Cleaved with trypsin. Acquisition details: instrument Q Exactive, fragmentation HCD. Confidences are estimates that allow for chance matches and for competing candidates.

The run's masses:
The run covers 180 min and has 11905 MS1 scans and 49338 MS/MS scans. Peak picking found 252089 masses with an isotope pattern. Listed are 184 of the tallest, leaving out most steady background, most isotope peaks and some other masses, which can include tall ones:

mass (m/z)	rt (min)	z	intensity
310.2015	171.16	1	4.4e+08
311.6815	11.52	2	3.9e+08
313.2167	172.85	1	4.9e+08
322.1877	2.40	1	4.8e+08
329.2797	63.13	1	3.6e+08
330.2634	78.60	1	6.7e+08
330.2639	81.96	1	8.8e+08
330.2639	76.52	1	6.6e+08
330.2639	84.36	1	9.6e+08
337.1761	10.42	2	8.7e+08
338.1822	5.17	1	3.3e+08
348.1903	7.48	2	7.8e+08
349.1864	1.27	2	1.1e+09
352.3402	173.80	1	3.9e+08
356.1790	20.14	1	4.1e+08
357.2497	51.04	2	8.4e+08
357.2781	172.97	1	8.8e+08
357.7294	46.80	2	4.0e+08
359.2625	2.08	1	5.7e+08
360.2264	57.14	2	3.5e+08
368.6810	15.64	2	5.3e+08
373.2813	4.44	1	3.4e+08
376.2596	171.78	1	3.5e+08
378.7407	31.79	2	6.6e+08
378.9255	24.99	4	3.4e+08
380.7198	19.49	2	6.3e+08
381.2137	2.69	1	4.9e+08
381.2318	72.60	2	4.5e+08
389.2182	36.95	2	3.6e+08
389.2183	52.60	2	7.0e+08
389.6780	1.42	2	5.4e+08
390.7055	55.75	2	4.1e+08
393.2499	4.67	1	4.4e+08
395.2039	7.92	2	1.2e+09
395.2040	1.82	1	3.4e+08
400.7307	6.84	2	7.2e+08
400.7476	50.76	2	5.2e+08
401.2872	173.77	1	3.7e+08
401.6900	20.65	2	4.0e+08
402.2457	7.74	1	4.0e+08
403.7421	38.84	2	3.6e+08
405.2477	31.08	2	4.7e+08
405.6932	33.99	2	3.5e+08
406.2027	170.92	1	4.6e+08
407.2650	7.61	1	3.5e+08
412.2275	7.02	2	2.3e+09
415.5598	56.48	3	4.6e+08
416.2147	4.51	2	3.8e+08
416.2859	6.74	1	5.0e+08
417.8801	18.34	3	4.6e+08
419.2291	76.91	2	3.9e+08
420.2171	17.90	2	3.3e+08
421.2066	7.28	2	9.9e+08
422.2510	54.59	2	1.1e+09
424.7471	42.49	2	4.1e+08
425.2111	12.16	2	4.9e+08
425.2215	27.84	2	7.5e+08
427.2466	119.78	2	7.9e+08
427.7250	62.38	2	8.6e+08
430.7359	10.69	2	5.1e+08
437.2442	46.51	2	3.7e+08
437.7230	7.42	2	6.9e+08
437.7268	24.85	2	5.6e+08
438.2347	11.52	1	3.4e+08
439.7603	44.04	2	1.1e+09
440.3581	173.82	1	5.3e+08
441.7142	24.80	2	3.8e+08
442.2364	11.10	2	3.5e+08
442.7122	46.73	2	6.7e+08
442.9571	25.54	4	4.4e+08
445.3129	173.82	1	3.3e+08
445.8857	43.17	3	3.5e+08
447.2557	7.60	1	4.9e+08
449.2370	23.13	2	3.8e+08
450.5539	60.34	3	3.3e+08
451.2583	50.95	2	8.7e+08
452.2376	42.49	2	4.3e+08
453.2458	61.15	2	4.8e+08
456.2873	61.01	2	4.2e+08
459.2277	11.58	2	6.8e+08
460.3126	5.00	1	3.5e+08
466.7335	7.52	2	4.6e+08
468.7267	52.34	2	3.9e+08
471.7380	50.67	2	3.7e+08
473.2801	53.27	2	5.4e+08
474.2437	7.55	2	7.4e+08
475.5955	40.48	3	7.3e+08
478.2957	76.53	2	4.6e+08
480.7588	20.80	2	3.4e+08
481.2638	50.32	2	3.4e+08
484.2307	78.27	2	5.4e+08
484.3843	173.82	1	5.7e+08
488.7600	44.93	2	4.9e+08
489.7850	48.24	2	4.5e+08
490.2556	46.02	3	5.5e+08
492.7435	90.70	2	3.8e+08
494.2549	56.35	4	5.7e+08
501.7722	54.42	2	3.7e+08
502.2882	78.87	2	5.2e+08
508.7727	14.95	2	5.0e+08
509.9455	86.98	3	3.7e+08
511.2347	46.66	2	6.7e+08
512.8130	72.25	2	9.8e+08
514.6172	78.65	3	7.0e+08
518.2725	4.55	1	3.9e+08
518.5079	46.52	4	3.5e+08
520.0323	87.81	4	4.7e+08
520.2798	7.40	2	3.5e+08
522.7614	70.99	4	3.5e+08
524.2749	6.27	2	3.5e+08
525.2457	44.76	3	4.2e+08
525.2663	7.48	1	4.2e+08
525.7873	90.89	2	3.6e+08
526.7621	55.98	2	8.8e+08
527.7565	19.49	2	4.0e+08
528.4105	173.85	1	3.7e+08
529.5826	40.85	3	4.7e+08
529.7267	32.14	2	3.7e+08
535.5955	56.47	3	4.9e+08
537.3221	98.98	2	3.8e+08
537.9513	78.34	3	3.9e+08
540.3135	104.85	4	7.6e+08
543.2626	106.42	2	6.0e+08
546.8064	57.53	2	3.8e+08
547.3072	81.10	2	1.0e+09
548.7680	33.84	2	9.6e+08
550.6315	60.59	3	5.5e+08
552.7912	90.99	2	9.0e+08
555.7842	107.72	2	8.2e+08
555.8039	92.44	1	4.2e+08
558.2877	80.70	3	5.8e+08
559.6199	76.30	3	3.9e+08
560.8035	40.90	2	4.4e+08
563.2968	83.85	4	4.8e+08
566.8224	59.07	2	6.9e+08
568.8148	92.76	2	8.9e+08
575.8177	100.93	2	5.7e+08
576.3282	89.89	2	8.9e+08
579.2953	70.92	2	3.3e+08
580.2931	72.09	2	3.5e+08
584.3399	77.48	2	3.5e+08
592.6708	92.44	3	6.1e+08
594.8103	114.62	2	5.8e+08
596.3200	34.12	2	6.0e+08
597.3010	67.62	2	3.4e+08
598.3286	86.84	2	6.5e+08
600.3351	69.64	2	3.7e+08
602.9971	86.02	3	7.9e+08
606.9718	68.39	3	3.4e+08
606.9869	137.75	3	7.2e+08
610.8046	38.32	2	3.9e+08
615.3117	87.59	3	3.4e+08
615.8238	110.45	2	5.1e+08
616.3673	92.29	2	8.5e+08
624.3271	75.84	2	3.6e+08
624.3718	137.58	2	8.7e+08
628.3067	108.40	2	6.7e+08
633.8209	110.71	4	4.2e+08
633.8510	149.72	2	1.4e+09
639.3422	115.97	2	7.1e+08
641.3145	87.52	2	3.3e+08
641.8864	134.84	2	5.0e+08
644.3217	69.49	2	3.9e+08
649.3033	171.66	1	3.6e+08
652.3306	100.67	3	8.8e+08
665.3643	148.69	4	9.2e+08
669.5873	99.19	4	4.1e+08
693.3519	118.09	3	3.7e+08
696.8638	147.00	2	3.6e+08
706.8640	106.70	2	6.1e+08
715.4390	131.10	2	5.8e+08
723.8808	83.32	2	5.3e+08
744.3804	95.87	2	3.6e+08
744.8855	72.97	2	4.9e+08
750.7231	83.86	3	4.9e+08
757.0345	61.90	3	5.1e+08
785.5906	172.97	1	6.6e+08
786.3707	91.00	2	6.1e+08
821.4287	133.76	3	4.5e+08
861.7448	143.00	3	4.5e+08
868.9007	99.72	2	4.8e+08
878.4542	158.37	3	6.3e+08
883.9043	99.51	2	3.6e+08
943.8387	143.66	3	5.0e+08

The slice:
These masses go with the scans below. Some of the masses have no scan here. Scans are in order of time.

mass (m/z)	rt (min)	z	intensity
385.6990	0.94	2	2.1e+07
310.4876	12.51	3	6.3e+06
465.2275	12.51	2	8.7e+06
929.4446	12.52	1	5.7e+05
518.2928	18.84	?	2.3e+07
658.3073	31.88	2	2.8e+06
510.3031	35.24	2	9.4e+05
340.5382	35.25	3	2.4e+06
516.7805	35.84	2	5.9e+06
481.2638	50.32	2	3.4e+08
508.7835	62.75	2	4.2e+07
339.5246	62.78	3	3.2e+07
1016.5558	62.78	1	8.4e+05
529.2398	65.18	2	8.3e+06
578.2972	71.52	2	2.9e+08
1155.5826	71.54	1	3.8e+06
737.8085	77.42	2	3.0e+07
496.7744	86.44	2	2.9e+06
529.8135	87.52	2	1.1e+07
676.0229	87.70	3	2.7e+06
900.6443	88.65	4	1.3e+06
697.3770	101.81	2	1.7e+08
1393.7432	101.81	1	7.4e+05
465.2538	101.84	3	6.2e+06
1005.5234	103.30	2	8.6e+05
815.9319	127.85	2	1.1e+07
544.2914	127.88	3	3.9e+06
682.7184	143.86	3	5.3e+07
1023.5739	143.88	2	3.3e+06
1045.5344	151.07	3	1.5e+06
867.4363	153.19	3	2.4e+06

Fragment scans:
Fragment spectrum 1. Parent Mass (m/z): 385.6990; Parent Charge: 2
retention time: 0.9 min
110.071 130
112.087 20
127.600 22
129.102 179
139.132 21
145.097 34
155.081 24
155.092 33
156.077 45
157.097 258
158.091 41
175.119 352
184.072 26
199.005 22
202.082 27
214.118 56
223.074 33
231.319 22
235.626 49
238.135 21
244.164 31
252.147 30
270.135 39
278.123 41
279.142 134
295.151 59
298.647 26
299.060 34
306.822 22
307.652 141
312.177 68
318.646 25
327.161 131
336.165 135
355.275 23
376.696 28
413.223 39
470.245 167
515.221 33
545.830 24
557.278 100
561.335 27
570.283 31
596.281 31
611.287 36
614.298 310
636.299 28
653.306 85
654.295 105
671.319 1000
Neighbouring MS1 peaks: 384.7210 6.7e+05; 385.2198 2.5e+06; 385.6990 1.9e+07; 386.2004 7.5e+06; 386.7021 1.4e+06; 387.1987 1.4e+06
Top hit: VGGSGTHR, near certain
Labelled peaks: 175.119 (y1) | 312.177 (y2) | 413.223 (y3) | 470.245 (y4) | 235.626 (y4++) | 557.278 (y5) | 279.142 (y5++) | 614.298 (y6) | 307.652 (y6++) | 671.319 (y7) | 336.165 (y7++) | 157.097 (b2) | 214.118 (b3) | 596.281 (b7) | 158.091 (y1-NH3) | 295.151 (y2-NH3) | 270.135 (y5-H2O++) | 653.306 (y7-H2O) | 654.295 (y7-NH3) | 327.161 (y7-H2O++) | 129.102 (a2) | 376.696 (p-H2O++) | 184.072 (internal GGS-H2O) | 202.082 (internal GGS) | 110.071 (immonium H) | 112.087 (immonium R-NH3)

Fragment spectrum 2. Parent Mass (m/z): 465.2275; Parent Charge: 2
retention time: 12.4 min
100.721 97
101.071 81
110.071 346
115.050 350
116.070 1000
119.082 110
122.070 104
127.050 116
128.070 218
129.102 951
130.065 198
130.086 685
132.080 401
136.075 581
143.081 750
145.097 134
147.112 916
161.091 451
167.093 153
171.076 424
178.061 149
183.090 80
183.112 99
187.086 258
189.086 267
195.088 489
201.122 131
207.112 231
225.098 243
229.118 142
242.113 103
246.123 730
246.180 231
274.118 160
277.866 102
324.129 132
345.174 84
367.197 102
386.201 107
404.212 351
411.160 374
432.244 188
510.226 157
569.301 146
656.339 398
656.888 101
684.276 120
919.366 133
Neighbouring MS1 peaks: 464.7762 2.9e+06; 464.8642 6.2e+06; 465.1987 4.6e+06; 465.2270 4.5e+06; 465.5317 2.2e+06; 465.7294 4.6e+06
Top hit: SWSHGEVK, near certain
Labelled peaks: 147.112 (y1) | 246.180 (y2) | 432.244 (y4) | 569.301 (y5) | 656.339 (y6) | 274.118 (b2) | 684.276 (b6) | 129.102 (y1-H2O) | 130.086 (y1-NH3) | 246.123 (a2) | 324.129 (internal HGE) | 411.160 (internal SHGE) | 110.071 (immonium H)

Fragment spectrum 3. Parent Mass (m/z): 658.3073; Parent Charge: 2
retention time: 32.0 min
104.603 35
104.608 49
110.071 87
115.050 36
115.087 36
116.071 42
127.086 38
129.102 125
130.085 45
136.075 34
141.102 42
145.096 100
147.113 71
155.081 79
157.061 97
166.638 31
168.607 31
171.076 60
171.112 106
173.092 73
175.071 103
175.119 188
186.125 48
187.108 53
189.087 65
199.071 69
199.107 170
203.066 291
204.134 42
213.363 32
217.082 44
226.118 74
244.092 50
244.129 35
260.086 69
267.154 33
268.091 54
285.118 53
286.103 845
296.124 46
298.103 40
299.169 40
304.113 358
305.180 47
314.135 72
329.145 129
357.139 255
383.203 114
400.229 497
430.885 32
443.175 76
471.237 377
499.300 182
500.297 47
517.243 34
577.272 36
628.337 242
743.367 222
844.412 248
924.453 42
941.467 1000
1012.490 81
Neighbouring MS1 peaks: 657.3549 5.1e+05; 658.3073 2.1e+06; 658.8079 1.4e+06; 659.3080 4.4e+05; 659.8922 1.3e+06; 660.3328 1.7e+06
Top hit: SDTAPTDEVPQR, near certain
Labelled peaks: 175.119 (y1) | 400.229 (y3) | 499.300 (y4) | 628.337 (y5) | 743.367 (y6) | 844.412 (y7) | 941.467 (y8) | 471.237 (y8++) | 203.066 (b2) | 304.113 (b3) | 383.203 (y3-NH3) | 286.103 (b3-H2O) | 357.139 (b4-H2O) | 175.071 (a2) | 145.096 (internal TA-CO) | 155.081 (internal TA-H2O) | 171.112 (internal PT-CO) | 173.092 (internal TA) | 189.087 (internal DT-CO) | 199.071 (internal DT-H2O) | 199.107 (internal PT) | 217.082 (internal DT) | 226.118 (internal PQ) | 296.124 (internal PTD-H2O) | 314.135 (internal PTD) | 443.175 (internal PTDE)

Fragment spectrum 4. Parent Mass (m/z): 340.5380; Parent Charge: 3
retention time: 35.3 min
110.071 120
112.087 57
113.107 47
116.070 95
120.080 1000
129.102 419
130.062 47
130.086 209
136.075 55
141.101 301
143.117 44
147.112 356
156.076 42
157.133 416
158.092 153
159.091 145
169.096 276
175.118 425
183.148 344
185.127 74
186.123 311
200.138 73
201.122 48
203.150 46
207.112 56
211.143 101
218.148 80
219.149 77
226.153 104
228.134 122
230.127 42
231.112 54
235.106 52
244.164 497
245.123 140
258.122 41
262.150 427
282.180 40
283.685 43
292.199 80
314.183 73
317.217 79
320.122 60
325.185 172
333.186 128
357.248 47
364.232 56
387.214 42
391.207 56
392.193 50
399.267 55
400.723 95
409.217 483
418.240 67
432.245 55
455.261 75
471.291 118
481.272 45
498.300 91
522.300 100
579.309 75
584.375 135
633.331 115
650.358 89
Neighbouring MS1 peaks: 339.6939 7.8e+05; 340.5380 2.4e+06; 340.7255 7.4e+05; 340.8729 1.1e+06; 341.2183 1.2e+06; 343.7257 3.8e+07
Top hit: KAK(ac)QISFR, very likely
Labelled peaks: 175.118 (y1) | 409.217 (y3) | 522.300 (y4) | 650.358 (y5) | 200.138 (b2) | 498.300 (b4) | 158.092 (y1-NH3) | 391.207 (y3-H2O) | 392.193 (y3-NH3) | 633.331 (y5-NH3) | 481.272 (b4-NH3) | 112.087 (immonium R-NH3) | 120.080 (immonium F) | 143.117 (immonium K(ac))

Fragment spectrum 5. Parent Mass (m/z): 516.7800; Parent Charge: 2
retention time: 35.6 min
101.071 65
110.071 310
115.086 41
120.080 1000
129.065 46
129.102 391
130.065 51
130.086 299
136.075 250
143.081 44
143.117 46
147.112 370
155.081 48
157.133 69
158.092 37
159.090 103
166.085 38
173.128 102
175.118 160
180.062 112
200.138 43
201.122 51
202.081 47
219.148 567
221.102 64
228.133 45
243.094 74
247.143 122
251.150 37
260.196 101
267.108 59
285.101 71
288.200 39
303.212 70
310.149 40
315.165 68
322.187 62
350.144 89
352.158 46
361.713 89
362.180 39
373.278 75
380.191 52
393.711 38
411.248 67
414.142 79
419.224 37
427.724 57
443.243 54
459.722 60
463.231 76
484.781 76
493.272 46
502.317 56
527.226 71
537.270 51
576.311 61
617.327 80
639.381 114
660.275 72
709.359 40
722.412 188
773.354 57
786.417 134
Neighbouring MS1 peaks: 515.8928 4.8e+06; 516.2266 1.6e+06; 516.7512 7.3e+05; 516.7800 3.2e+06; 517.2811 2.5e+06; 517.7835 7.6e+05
Top hit: FVM(ox)HELLK, near certain
Labelled peaks: 147.112 (y1) | 260.196 (y2) | 373.278 (y3) | 502.317 (y4) | 639.381 (y5) | 786.417 (y6) | 393.711 (y6++) | 443.243 (y7++) | 247.143 (b2) | 660.275 (b5) | 773.354 (b6) | 129.102 (y1-H2O) | 130.086 (y1-NH3) | 722.412 (y6-CH4SO) | 361.713 (y6-CH4SO++) | 411.248 (y7-CH4SO++) | 709.359 (b6-CH4SO) | 219.148 (a2) | 484.781 (p-CH4SO++) | 267.108 (internal HE) | 285.101 (internal M(ox)H) | 362.180 (internal HEL-H2O) | 380.191 (internal HEL) | 414.142 (internal M(ox)HE) | 493.272 (internal HELL) | 527.226 (internal M(ox)HEL) | 110.071 (immonium H) | 120.080 (immonium F)

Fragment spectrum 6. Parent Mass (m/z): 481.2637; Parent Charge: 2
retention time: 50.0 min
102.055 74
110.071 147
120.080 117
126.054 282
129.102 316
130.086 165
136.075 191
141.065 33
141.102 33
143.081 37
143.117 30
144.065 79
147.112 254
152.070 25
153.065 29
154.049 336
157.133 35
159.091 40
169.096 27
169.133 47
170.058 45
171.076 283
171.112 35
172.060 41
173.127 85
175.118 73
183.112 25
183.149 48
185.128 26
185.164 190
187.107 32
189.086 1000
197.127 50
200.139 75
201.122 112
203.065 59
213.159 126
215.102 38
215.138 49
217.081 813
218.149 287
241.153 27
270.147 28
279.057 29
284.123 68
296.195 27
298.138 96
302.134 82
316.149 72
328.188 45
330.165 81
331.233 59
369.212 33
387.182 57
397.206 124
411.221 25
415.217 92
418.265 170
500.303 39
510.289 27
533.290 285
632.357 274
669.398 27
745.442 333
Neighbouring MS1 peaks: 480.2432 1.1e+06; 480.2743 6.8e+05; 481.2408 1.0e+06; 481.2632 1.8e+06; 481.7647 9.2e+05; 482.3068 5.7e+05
Top hit: SELVDSIAK, near certain
Labelled peaks: 147.112 (y1) | 218.149 (y2) | 331.233 (y3) | 418.265 (y4) | 533.290 (y5) | 632.357 (y6) | 745.442 (y7) | 217.081 (b2) | 330.165 (b3) | 129.102 (y1-H2O) | 130.086 (y1-NH3) | 200.139 (y2-H2O) | 201.122 (y2-NH3) | 411.221 (b4-H2O) | 189.086 (a2) | 157.133 (internal IA-CO) | 185.128 (internal IA) | 185.164 (internal LV-CO) | 187.107 (internal VD-CO) | 203.065 (internal DS) | 213.159 (internal LV) | 215.102 (internal VD) | 284.123 (internal VDS-H2O) | 298.138 (internal DSI-H2O) | 302.134 (internal VDS) | 316.149 (internal DSI) | 328.188 (internal LVD) | 415.217 (internal LVDS) | 102.055 (immonium E)

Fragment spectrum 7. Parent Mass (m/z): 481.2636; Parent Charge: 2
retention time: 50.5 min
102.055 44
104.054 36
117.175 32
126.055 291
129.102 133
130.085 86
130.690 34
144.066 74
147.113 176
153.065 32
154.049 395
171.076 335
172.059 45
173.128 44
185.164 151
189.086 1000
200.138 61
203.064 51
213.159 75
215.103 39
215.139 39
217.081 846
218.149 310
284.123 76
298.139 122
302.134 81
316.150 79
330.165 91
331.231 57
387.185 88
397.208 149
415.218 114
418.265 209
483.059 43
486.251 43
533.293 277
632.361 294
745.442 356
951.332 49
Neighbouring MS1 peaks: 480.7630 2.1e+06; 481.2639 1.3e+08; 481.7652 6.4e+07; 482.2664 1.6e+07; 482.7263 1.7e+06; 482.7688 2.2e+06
The same precursor as scan 6. The peaks in common include scan 6's b3, y1, y2, y3, y4, y5, y6 and y7.
Top hit: SELVDSIAK, near certain
Labelled peaks: 147.113 (y1) | 218.149 (y2) | 331.231 (y3) | 418.265 (y4) | 533.293 (y5) | 632.361 (y6) | 745.442 (y7) | 217.081 (b2) | 330.165 (b3) | 129.102 (y1-H2O) | 130.085 (y1-NH3) | 200.138 (y2-H2O) | 189.086 (a2) | 185.164 (internal LV-CO) | 203.064 (internal DS) | 213.159 (internal LV) | 215.103 (internal VD) | 284.123 (internal VDS-H2O) | 298.139 (internal DSI-H2O) | 302.134 (internal VDS) | 316.150 (internal DSI) | 387.185 (internal DSIA) | 415.218 (internal LVDS) | 102.055 (immonium E)

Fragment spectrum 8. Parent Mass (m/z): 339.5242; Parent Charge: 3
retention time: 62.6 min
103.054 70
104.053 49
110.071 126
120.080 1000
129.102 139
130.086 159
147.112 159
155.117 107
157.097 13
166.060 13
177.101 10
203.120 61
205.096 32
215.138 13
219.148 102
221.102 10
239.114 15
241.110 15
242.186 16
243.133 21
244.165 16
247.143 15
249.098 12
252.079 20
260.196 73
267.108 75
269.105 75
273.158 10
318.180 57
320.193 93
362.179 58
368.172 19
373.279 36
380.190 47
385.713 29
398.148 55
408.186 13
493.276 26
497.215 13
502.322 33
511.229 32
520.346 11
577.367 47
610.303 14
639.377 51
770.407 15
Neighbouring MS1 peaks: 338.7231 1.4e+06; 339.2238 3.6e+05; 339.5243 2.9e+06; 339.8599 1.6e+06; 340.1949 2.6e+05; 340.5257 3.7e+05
Against scan 5, this peptide measures about 15.99 Da lighter. The peaks in common include scan 5's b2, y1, y2, y3, y4 and y5. Moved by the same mass, divided by the ion's charge: that scan's y6++ to 385.713.
Top hit: FVMHELLK, near certain
Labelled peaks: 147.112 (y1) | 260.196 (y2) | 373.279 (y3) | 502.322 (y4) | 639.377 (y5) | 320.193 (y5++) | 385.713 (y6++) | 247.143 (b2) | 129.102 (y1-H2O) | 130.086 (y1-NH3) | 242.186 (y2-H2O) | 219.148 (a2) | 215.138 (internal EL-CO) | 239.114 (internal HE-CO) | 241.110 (internal MH-CO) | 243.133 (internal EL) | 249.098 (internal HE-H2O) | 267.108 (internal HE) | 269.105 (internal MH) | 362.179 (internal HEL-H2O) | 368.172 (internal VMH) | 380.190 (internal HEL) | 398.148 (internal MHE) | 493.276 (internal HELL) | 497.215 (internal VMHE) | 511.229 (internal MHEL) | 104.053 (immonium M) | 110.071 (immonium H) | 120.080 (immonium F)

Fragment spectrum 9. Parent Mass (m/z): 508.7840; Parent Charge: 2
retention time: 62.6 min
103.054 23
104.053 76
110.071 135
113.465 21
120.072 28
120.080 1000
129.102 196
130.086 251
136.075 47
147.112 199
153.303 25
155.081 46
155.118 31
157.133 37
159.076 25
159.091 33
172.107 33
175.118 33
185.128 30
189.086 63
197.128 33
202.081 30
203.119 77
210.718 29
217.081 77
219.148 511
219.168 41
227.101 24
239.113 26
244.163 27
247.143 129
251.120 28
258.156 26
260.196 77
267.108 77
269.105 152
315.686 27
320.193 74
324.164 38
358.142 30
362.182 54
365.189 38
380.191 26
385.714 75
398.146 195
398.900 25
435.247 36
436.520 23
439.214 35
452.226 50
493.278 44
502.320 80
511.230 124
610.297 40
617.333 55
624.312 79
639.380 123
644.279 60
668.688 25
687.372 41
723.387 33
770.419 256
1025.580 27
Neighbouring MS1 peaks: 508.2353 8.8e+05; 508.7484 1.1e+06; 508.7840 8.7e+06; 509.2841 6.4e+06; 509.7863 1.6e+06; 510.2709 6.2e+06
Same neutral mass as scan 8, in a different charge state and at about the same time. The peaks in common include scan 8's b2, y1, y2, y4, y5, y5++ and y6++.
Top hit: FVMHELLK, near certain
Labelled peaks: 147.112 (y1) | 260.196 (y2) | 502.320 (y4) | 639.380 (y5) | 320.193 (y5++) | 770.419 (y6) | 385.714 (y6++) | 435.247 (y7++) | 247.143 (b2) | 644.279 (b5) | 129.102 (y1-H2O) | 130.086 (y1-NH3) | 219.148 (a2) | 239.113 (internal HE-CO) | 267.108 (internal HE) | 269.105 (internal MH) | 362.182 (internal HEL-H2O) | 380.191 (internal HEL) | 398.146 (internal MHE) | 493.278 (internal HELL) | 511.230 (internal MHEL) | 104.053 (immonium M) | 110.071 (immonium H) | 120.080 (immonium F)

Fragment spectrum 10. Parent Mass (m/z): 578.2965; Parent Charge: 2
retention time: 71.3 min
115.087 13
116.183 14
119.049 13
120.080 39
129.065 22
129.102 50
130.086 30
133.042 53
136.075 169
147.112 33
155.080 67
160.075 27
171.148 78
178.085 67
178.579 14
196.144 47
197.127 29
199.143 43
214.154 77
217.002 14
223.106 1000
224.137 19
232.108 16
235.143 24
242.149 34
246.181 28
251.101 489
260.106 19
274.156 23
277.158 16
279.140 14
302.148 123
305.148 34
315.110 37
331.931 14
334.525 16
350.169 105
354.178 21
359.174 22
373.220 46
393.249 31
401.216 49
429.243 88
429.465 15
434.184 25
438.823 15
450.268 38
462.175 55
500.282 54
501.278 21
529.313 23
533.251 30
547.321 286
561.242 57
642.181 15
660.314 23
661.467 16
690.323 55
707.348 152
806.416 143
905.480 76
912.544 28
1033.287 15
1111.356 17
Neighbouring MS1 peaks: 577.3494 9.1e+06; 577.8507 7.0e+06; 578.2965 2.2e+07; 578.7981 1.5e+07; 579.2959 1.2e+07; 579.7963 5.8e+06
Top hit: SYVVC(cam)PGFVK, near certain
Labelled peaks: 147.112 (y1) | 246.181 (y2) | 393.249 (y3) | 450.268 (y4) | 547.321 (y5) | 707.348 (y6) | 354.178 (y6++) | 806.416 (y7) | 905.480 (y8) | 251.101 (b2) | 350.169 (b3) | 129.102 (y1-H2O) | 130.086 (y1-NH3) | 690.323 (y6-NH3) | 223.106 (a2) | 155.080 (internal PG) | 171.148 (internal VV-CO) | 199.143 (internal VV) | 260.106 (internal VC(cam)) | 302.148 (internal PGF) | 315.110 (internal C(cam)PG) | 359.174 (internal VVC(cam)) | 401.216 (internal PGFV) | 462.175 (internal C(cam)PGF) | 120.080 (immonium F) | 133.042 (immonium C(cam)) | 136.075 (immonium Y)

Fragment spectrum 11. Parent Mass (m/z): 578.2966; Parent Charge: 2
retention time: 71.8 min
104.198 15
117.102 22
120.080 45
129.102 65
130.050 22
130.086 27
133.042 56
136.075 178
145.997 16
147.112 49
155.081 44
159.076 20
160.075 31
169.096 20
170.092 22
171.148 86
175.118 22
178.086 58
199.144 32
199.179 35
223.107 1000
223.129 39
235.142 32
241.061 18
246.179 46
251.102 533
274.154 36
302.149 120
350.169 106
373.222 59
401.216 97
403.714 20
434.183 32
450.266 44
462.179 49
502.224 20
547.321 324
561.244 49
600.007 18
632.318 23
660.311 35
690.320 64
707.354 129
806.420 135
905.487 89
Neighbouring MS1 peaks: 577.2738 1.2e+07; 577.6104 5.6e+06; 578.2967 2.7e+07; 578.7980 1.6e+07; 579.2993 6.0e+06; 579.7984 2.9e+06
Same precursor as scan 10. Recurring here: that scan's b3, y1, y2, y4, y5, y6, y7 and y8.
Top hit: SYVVC(cam)PGFVK, near certain
Labelled peaks: 147.112 (y1) | 246.179 (y2) | 450.266 (y4) | 547.321 (y5) | 707.354 (y6) | 806.420 (y7) | 403.714 (y7++) | 905.487 (y8) | 251.102 (b2) | 350.169 (b3) | 129.102 (y1-H2O) | 130.086 (y1-NH3) | 690.320 (y6-NH3) | 223.107 (a2) | 155.081 (internal PG) | 171.148 (internal VV-CO) | 199.144 (internal VV) | 302.149 (internal PGF) | 401.216 (internal PGFV) | 462.179 (internal C(cam)PGF) | 120.080 (immonium F) | 133.042 (immonium C(cam)) | 136.075 (immonium Y)

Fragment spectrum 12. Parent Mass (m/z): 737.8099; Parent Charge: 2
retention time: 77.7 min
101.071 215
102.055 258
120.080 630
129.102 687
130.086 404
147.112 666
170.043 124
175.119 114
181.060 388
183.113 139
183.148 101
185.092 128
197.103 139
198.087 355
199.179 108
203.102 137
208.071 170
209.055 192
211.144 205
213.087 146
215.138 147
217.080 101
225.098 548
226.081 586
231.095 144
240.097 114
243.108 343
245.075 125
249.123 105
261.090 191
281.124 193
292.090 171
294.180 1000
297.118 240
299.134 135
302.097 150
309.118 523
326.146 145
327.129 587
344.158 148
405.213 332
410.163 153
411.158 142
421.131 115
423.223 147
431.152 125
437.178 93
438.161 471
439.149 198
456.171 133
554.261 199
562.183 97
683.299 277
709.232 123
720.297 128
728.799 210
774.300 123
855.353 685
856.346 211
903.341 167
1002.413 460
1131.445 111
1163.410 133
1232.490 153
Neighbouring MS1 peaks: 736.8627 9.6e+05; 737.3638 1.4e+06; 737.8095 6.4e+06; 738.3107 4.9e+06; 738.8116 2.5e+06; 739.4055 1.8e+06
Top hit: none found

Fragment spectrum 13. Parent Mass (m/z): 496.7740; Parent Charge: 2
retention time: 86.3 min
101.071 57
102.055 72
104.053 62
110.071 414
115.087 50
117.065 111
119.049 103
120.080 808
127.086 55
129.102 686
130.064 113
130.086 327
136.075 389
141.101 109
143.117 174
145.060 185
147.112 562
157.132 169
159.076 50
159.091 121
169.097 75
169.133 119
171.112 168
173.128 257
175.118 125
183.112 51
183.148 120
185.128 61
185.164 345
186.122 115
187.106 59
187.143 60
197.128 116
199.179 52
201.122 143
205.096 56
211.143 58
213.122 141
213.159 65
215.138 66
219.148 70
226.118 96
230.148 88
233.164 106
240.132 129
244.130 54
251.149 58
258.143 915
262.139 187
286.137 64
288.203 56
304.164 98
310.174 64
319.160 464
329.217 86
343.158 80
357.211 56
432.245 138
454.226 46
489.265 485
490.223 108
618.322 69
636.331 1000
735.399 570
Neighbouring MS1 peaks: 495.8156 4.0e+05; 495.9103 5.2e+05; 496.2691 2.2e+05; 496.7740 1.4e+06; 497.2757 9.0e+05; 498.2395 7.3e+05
Top hit: SGLVFGLGDK, near certain
Labelled peaks: 147.112 (y1) | 262.139 (y2) | 319.160 (y3) | 432.245 (y4) | 489.265 (y5) | 636.331 (y6) | 735.399 (y7) | 145.060 (b2) | 258.143 (b3) | 357.211 (b4) | 129.102 (y1-H2O) | 130.086 (y1-NH3) | 244.130 (y2-H2O) | 618.322 (y6-H2O) | 240.132 (b3-H2O) | 117.065 (a2) | 230.148 (a3) | 329.217 (a4) | 143.117 (internal GL-CO) | 171.112 (internal GL) | 185.164 (internal LV-CO) | 205.096 (internal FG) | 213.159 (internal LV) | 286.137 (internal LGD) | 304.164 (internal VFG) | 343.158 (internal GLGD) | 120.080 (immonium F)

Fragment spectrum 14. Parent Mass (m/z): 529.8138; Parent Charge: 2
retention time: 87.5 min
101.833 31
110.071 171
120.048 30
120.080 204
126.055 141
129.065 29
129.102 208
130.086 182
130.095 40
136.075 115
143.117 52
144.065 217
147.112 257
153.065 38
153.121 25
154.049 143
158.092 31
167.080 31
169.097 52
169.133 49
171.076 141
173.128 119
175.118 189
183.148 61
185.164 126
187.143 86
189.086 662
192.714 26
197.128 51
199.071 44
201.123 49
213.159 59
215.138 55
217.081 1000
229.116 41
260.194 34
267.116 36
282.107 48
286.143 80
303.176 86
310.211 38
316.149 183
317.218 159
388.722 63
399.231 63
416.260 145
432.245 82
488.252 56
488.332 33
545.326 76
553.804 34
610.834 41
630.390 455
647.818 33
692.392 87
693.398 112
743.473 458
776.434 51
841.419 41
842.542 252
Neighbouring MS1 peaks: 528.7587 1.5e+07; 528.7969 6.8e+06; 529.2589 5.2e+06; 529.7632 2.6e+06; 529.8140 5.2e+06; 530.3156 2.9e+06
Top hit: SEVLTLLQR, near certain
Labelled peaks: 175.118 (y1) | 303.176 (y2) | 416.260 (y3) | 630.390 (y5) | 743.473 (y6) | 842.542 (y7) | 217.081 (b2) | 316.149 (b3) | 158.092 (y1-NH3) | 399.231 (y3-NH3) | 199.071 (b2-H2O) | 189.086 (a2) | 185.164 (internal VL-CO) | 187.143 (internal LT-CO) | 197.128 (internal LT-H2O) | 201.123 (internal EV-CO) | 213.159 (internal VL) | 215.138 (internal LT) | 229.116 (internal EV)

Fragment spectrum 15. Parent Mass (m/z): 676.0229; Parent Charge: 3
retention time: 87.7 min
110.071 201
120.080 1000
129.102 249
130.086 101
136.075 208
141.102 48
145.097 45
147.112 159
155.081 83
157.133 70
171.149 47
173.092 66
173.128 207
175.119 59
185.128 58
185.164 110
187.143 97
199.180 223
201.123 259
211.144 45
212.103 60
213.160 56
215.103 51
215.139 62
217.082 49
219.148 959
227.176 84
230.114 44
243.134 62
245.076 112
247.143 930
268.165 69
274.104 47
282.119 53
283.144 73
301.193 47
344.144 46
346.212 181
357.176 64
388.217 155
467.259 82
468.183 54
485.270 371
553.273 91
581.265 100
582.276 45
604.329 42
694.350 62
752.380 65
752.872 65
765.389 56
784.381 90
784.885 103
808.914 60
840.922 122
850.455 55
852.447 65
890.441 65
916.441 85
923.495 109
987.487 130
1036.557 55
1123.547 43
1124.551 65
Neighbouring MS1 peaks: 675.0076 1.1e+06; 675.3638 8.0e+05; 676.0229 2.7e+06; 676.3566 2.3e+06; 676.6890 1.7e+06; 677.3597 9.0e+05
Top hit: VFVLGESGHIAGIM(ox)NPPGSK, very likely
Labelled peaks: 147.112 (y1) | 388.217 (y4) | 485.270 (y5) | 916.441 (y9) | 987.487 (y10) | 784.381 (y16++) | 840.922 (y17++) | 890.441 (y18++) | 247.143 (b2) | 346.212 (b3) | 129.102 (y1-H2O) | 130.086 (y1-NH3) | 467.259 (y5-H2O) | 923.495 (y10-CH4SO) | 752.380 (y16-CH4SO++) | 808.914 (y17-CH4SO++) | 219.148 (a2) | 155.081 (internal PG) | 157.133 (internal IA-CO) | 185.128 (internal IA) | 185.164 (internal VL-CO) | 212.103 (internal NP) | 213.160 (internal VL) | 217.082 (internal ES) | 274.104 (internal GES) | 282.119 (internal SGH) | 110.071 (immonium H) | 120.080 (immonium F) | 784.885 (y16++ iso1)

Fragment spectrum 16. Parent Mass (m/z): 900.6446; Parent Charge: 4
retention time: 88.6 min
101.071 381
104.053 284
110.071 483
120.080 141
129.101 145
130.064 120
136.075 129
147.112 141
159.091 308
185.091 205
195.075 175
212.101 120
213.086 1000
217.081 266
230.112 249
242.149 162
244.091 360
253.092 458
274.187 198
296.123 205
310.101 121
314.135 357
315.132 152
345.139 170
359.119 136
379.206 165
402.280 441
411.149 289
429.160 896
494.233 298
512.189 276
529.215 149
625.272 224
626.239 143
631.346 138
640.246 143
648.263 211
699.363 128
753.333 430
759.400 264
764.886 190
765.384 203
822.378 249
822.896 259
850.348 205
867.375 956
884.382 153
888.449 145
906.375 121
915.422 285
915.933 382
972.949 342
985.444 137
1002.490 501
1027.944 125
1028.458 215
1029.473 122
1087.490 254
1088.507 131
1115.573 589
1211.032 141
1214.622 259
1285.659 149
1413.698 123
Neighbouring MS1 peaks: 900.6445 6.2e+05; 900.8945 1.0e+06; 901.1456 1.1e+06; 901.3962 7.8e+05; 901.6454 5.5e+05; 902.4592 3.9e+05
Top hit: IQHDMQNPDTDMTQDWDDQAVINEQNDVRK, near certain
Labelled peaks: 147.112 (y1) | 402.280 (y3) | 631.346 (y5) | 759.400 (y6) | 888.449 (y7) | 1002.490 (y8) | 1115.573 (y9) | 764.886 (y13++) | 972.949 (y16++) | 242.149 (b2) | 379.206 (b3) | 494.233 (b4) | 625.272 (b5) | 753.333 (b6) | 867.375 (b7) | 648.263 (b11++) | 129.101 (y1-H2O) | 1028.458 (y17-NH3++) | 850.348 (b7-NH3) | 185.091 (internal PD-CO) | 212.101 (internal NP) | 213.086 (internal PD) | 217.081 (internal DT) | 230.112 (internal TQ) | 244.091 (internal QD) | 253.092 (internal HD) | 296.123 (internal PDT-H2O) | 314.135 (internal PDT) | 345.139 (internal TQD) | 359.119 (internal DDQ) | 429.160 (internal PDTD) | 512.189 (internal QHDM) | 101.071 (immonium Q) | 104.053 (immonium M) | 110.071 (immonium H) | 159.091 (immonium W) | 765.384 (y13++ iso1)

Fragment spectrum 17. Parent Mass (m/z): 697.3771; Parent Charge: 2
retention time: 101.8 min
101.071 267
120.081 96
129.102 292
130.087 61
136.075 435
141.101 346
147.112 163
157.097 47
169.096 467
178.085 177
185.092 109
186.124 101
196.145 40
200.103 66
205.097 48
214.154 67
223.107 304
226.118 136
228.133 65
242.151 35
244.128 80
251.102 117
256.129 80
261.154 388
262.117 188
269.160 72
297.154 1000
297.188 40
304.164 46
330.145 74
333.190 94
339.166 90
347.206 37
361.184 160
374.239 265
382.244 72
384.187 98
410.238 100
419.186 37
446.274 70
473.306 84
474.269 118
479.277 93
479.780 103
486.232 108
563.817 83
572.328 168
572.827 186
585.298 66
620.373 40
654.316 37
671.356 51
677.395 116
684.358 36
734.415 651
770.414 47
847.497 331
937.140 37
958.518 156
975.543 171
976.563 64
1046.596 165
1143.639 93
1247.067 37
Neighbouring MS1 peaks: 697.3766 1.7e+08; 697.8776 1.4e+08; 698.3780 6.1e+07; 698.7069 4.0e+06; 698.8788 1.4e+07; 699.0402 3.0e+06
Top hit: YSPAQIGGFVLNK, near certain
Labelled peaks: 147.112 (y1) | 261.154 (y2) | 374.239 (y3) | 473.306 (y4) | 620.373 (y5) | 677.395 (y6) | 734.415 (y7) | 847.497 (y8) | 1046.596 (y10) | 1143.639 (y11) | 572.328 (y11++) | 251.102 (b2) | 419.186 (b4) | 129.102 (y1-H2O) | 130.087 (y1-NH3) | 244.128 (y2-NH3) | 958.518 (y9-NH3) | 563.817 (y11-NH3++) | 330.145 (b3-H2O) | 223.107 (a2) | 141.101 (internal PA-CO) | 157.097 (internal SP-CO) | 169.096 (internal PA) | 185.092 (internal SP) | 200.103 (internal AQ) | 205.097 (internal GF) | 214.154 (internal QI-CO) | 228.133 (internal LN) | 242.151 (internal QI) | 256.129 (internal SPA) | 262.117 (internal GGF) | 297.154 (internal PAQ) | 304.164 (internal GFV) | 361.184 (internal GGFV) | 384.187 (internal SPAQ) | 410.238 (internal PAQI) | 474.269 (internal FVLN) | 101.071 (immonium Q) | 120.081 (immonium F) | 136.075 (immonium Y) | 572.827 (y11++ iso1)

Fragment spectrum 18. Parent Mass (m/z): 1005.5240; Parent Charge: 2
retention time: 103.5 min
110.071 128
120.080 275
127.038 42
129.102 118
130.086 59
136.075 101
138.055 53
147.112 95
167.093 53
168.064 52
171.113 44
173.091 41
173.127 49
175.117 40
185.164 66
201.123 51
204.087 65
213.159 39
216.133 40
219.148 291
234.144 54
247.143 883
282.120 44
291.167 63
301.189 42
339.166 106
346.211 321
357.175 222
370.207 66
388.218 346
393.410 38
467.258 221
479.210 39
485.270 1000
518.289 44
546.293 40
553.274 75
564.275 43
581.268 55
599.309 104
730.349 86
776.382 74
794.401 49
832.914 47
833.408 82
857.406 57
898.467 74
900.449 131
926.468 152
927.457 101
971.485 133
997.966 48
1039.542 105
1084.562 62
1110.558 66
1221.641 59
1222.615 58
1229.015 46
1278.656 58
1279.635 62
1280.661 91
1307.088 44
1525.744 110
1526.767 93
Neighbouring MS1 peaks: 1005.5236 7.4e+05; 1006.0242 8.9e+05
Relative to scan 15, the neutral mass is about 16.01 Da lighter. Shared peaks include scan 15's b2, b3, y1, y4 and y5. Moved by the same mass, divided by the ion's charge: scan 15's y9 to 900.449, y10 to 971.485, y16++ to 776.382, y17++ to 832.914.
Top hit: VFVLGESGHIAGIMNPPGSK, near certain
Labelled peaks: 147.112 (y1) | 234.144 (y2) | 291.167 (y3) | 388.218 (y4) | 485.270 (y5) | 599.309 (y6) | 730.349 (y7) | 900.449 (y9) | 971.485 (y10) | 1084.562 (y11) | 1221.641 (y12) | 1278.656 (y13) | 776.382 (y16++) | 832.914 (y17++) | 247.143 (b2) | 346.211 (b3) | 926.468 (b9) | 1039.542 (b10) | 129.102 (y1-H2O) | 130.086 (y1-NH3) | 216.133 (y2-H2O) | 370.207 (y4-H2O) | 467.258 (y5-H2O) | 219.148 (a2) | 171.113 (internal LG) | 185.164 (internal VL-CO) | 213.159 (internal VL) | 282.120 (internal SGH) | 339.166 (internal PPGS) | 110.071 (immonium H) | 120.080 (immonium F) | 833.408 (y17++ iso1)

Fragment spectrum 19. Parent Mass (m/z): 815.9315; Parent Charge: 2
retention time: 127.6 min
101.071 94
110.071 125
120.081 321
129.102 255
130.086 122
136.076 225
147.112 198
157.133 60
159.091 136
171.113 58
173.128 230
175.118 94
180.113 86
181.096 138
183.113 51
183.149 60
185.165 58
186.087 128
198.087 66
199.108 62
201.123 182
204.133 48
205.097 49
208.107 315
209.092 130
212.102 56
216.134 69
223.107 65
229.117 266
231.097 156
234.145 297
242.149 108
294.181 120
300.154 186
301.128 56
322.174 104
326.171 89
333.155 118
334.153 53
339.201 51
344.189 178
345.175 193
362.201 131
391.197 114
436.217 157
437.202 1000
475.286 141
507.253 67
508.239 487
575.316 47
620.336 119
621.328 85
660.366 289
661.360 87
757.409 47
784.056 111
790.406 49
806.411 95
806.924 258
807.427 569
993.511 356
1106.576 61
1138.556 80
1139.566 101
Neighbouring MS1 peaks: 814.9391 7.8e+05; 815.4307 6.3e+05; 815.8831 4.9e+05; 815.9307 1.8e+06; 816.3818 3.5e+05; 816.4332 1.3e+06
Top hit: QPIDAIWFGQLQSK, near certain
Labelled peaks: 147.112 (y1) | 234.145 (y2) | 362.201 (y3) | 475.286 (y4) | 660.366 (y6) | 807.427 (y7) | 993.511 (y8) | 339.201 (b3) | 129.102 (y1-H2O) | 130.086 (y1-NH3) | 216.134 (y2-H2O) | 344.189 (y3-H2O) | 345.175 (y3-NH3) | 790.406 (y7-NH3) | 208.107 (b2-H2O) | 209.092 (b2-NH3) | 322.174 (b3-NH3) | 436.217 (b4-H2O) | 437.202 (b4-NH3) | 507.253 (b5-H2O) | 508.239 (b5-NH3) | 620.336 (b6-H2O) | 621.328 (b6-NH3) | 806.411 (b7-H2O) | 1138.556 (b10-H2O) | 101.071 (a1) | 806.924 (p-H2O++) | 186.087 (internal GQ) | 201.123 (internal ID-CO) | 205.097 (internal FG) | 229.117 (internal ID) | 242.149 (internal QL) | 300.154 (internal IDA) | 326.171 (internal PID) | 333.155 (internal FGQ) | 334.153 (internal WF) | 120.081 (immonium F) | 159.091 (immonium W) | 1139.566 (b10-H2O iso1)

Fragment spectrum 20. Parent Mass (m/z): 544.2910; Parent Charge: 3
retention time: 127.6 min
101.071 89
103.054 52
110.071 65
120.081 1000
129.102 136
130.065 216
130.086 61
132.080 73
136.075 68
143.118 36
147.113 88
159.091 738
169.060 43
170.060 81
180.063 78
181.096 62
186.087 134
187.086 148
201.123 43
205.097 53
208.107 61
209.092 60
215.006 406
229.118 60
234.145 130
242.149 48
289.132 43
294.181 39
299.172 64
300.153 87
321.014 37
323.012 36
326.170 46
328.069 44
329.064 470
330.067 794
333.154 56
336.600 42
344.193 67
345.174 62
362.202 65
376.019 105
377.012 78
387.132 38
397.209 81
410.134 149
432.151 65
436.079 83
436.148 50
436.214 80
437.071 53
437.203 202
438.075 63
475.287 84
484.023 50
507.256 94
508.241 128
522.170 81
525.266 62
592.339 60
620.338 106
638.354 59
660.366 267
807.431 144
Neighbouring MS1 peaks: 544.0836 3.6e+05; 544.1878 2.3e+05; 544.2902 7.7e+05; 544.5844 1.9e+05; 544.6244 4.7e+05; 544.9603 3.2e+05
Same neutral mass as scan 19, in a different charge state and at about the same time. Recurring here: scan 19's y1, y2, y3, y4, y6 and y7.
Top hit: QPIDAIWFGQLQSK, near certain
Labelled peaks: 147.113 (y1) | 234.145 (y2) | 362.202 (y3) | 475.287 (y4) | 660.366 (y6) | 807.431 (y7) | 525.266 (b5) | 638.354 (b6) | 129.102 (y1-H2O) | 130.086 (y1-NH3) | 344.193 (y3-H2O) | 345.174 (y3-NH3) | 208.107 (b2-H2O) | 209.092 (b2-NH3) | 436.214 (b4-H2O) | 437.203 (b4-NH3) | 507.256 (b5-H2O) | 508.241 (b5-NH3) | 620.338 (b6-H2O) | 101.071 (a1) | 186.087 (internal GQ) | 201.123 (internal ID-CO) | 205.097 (internal FG) | 229.118 (internal ID) | 242.149 (internal QL) | 299.172 (internal GQL) | 300.153 (internal IDA) | 326.170 (internal PID) | 333.154 (internal FGQ) | 397.209 (internal PIDA) | 120.081 (immonium F) | 159.091 (immonium W)

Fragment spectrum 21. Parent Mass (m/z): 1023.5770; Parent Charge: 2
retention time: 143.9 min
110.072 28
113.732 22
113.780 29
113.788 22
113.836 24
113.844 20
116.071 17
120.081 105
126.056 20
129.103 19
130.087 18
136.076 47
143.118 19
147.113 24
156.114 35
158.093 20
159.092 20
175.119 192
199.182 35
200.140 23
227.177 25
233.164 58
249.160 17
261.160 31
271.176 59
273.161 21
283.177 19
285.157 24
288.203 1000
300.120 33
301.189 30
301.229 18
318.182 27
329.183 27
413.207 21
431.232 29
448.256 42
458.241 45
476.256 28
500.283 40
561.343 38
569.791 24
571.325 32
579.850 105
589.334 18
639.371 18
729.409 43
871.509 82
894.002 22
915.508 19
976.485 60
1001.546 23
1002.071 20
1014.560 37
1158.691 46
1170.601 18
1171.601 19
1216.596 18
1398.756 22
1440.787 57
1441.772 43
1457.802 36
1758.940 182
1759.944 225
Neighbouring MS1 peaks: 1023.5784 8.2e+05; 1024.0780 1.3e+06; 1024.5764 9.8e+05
Top hit: IFGTGLPSDLLLYRPDLR, near certain
Labelled peaks: 175.119 (y1) | 288.203 (y2) | 500.283 (y4) | 1158.691 (y9) | 579.850 (y9++) | 1457.802 (y12) | 729.409 (y12++) | 261.160 (b2) | 318.182 (b3) | 476.256 (b5) | 589.334 (b6) | 1758.940 (b16) | 158.093 (y1-NH3) | 271.176 (y2-NH3) | 915.508 (y7-NH3) | 1440.787 (y12-NH3) | 458.241 (b5-H2O) | 571.325 (b6-H2O) | 233.164 (a2) | 448.256 (a5) | 561.343 (a6) | 1014.560 (p-H2O++) | 199.182 (internal LL-CO) | 227.177 (internal LL) | 300.120 (internal PSD) | 329.183 (internal GTGL) | 639.371 (internal PSDLLL) | 120.081 (immonium F) | 136.076 (immonium Y) | 1759.944 (b16 iso1)

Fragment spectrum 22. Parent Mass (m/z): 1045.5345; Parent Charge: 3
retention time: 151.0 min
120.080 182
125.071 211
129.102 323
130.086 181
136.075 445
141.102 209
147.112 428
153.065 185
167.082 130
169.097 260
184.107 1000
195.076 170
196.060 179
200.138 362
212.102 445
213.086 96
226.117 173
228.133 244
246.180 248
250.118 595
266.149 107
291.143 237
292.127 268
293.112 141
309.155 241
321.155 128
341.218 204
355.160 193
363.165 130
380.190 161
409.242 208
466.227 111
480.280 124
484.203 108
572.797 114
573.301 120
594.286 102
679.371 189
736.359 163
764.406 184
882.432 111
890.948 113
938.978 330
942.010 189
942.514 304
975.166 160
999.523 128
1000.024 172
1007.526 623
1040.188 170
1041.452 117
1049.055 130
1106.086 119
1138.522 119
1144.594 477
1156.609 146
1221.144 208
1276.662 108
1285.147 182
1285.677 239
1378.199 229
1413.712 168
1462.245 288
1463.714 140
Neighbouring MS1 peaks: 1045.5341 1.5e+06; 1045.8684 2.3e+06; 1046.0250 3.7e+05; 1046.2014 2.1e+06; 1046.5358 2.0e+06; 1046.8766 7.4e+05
Top hit: NPPAGEEETLVDLLENRIPPGVDQAAYVK, very likely
Labelled peaks: 147.112 (y1) | 246.180 (y2) | 409.242 (y3) | 480.280 (y4) | 679.371 (y6) | 1144.594 (y11) | 572.797 (y11++) | 764.406 (y14++) | 942.010 (y17++) | 999.523 (y18++) | 1049.055 (y19++) | 1285.147 (y23++) | 1378.199 (y25++) | 1413.712 (y26++) | 1462.245 (y27++) | 975.166 (y27+++) | 212.102 (b2) | 309.155 (b3) | 380.190 (b4) | 129.102 (y1-H2O) | 130.086 (y1-NH3) | 1276.662 (y23-NH3++) | 195.076 (b2-NH3) | 291.143 (b3-H2O) | 292.127 (b3-NH3) | 363.165 (b4-NH3) | 184.107 (a2) | 141.102 (internal PA-CO) | 169.097 (internal PA) | 226.117 (internal PAG) | 266.149 (internal PPA) | 355.160 (internal PAGE) | 466.227 (internal PPGVD) | 484.203 (internal PAGEE) | 594.286 (internal PPGVDQ) | 136.075 (immonium Y) | 573.301 (y11++ iso1) | 942.514 (y17++ iso1) | 1000.024 (y18++ iso1)

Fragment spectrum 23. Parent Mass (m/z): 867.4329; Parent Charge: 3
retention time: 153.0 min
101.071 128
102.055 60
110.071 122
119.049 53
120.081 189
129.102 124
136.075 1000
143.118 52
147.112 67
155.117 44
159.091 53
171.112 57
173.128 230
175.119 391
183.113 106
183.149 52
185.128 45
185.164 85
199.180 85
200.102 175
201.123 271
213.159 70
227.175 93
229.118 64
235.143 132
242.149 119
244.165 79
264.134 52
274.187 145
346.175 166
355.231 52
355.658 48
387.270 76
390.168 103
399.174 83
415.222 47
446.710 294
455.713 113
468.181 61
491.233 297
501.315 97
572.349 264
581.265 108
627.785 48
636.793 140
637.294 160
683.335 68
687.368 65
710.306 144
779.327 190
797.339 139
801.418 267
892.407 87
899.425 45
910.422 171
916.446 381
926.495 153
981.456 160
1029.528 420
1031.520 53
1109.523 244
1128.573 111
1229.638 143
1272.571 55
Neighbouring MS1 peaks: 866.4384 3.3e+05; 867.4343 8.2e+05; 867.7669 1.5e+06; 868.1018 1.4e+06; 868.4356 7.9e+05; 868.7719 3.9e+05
Top hit: HTDNIESLAQYVTVLDNDANLVR, near certain
Labelled peaks: 175.119 (y1) | 274.187 (y2) | 387.270 (y3) | 501.315 (y4) | 572.349 (y5) | 687.368 (y6) | 801.418 (y7) | 916.446 (y8) | 1029.528 (y9) | 1229.638 (y11) | 468.181 (b4) | 581.265 (b5) | 710.306 (b6) | 355.658 (b6++) | 797.339 (b7) | 399.174 (b7++) | 910.422 (b8) | 455.713 (b8++) | 981.456 (b9) | 491.233 (b9++) | 1109.523 (b10) | 1272.571 (b11) | 636.793 (b11++) | 899.425 (y8-NH3) | 779.327 (b7-H2O) | 390.168 (b7-H2O++) | 892.407 (b8-H2O) | 446.710 (b8-H2O++) | 627.785 (b11-H2O++) | 173.128 (internal SL-CO) | 183.113 (internal SL-H2O) | 185.128 (internal LA) | 185.164 (internal VL-CO) | 200.102 (internal AQ) | 201.123 (internal SL) | 213.159 (internal VL) | 229.118 (internal LD) | 101.071 (immonium Q) | 102.055 (immonium E) | 110.071 (immonium H) | 136.075 (immonium Y) | 637.294 (b11++ iso1)

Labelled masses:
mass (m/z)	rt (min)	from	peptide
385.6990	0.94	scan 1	VGGSGTHR
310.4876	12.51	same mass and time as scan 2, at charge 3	SWSHGEVK
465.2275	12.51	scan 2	SWSHGEVK
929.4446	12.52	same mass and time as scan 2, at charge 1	SWSHGEVK
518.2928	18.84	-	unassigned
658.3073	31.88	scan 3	SDTAPTDEVPQR
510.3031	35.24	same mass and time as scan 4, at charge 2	KAK(ac)QISFR
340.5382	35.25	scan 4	KAK(ac)QISFR
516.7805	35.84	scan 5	FVM(ox)HELLK
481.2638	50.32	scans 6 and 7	SELVDSIAK
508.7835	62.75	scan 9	FVMHELLK
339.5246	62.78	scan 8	FVMHELLK
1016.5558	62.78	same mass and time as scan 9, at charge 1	FVMHELLK
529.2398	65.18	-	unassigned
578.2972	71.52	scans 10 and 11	SYVVC(cam)PGFVK
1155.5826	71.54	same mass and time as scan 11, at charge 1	SYVVC(cam)PGFVK
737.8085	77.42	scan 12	unassigned
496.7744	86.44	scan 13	SGLVFGLGDK
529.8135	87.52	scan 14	SEVLTLLQR
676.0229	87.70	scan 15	VFVLGESGHIAGIM(ox)NPPGSK
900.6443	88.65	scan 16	IQHDMQNPDTDMTQDWDDQAVINEQNDVRK
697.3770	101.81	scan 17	YSPAQIGGFVLNK
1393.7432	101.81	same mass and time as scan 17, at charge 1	YSPAQIGGFVLNK
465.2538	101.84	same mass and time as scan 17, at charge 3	YSPAQIGGFVLNK
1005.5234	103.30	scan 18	VFVLGESGHIAGIMNPPGSK
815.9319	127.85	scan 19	QPIDAIWFGQLQSK
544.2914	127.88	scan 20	QPIDAIWFGQLQSK
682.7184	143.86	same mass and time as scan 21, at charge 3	IFGTGLPSDLLLYRPDLR
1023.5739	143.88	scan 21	IFGTGLPSDLLLYRPDLR
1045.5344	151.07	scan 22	NPPAGEEETLVDLLENRIPPGVDQAAYVK
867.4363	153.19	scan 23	HTDNIESLAQYVTVLDNDANLVR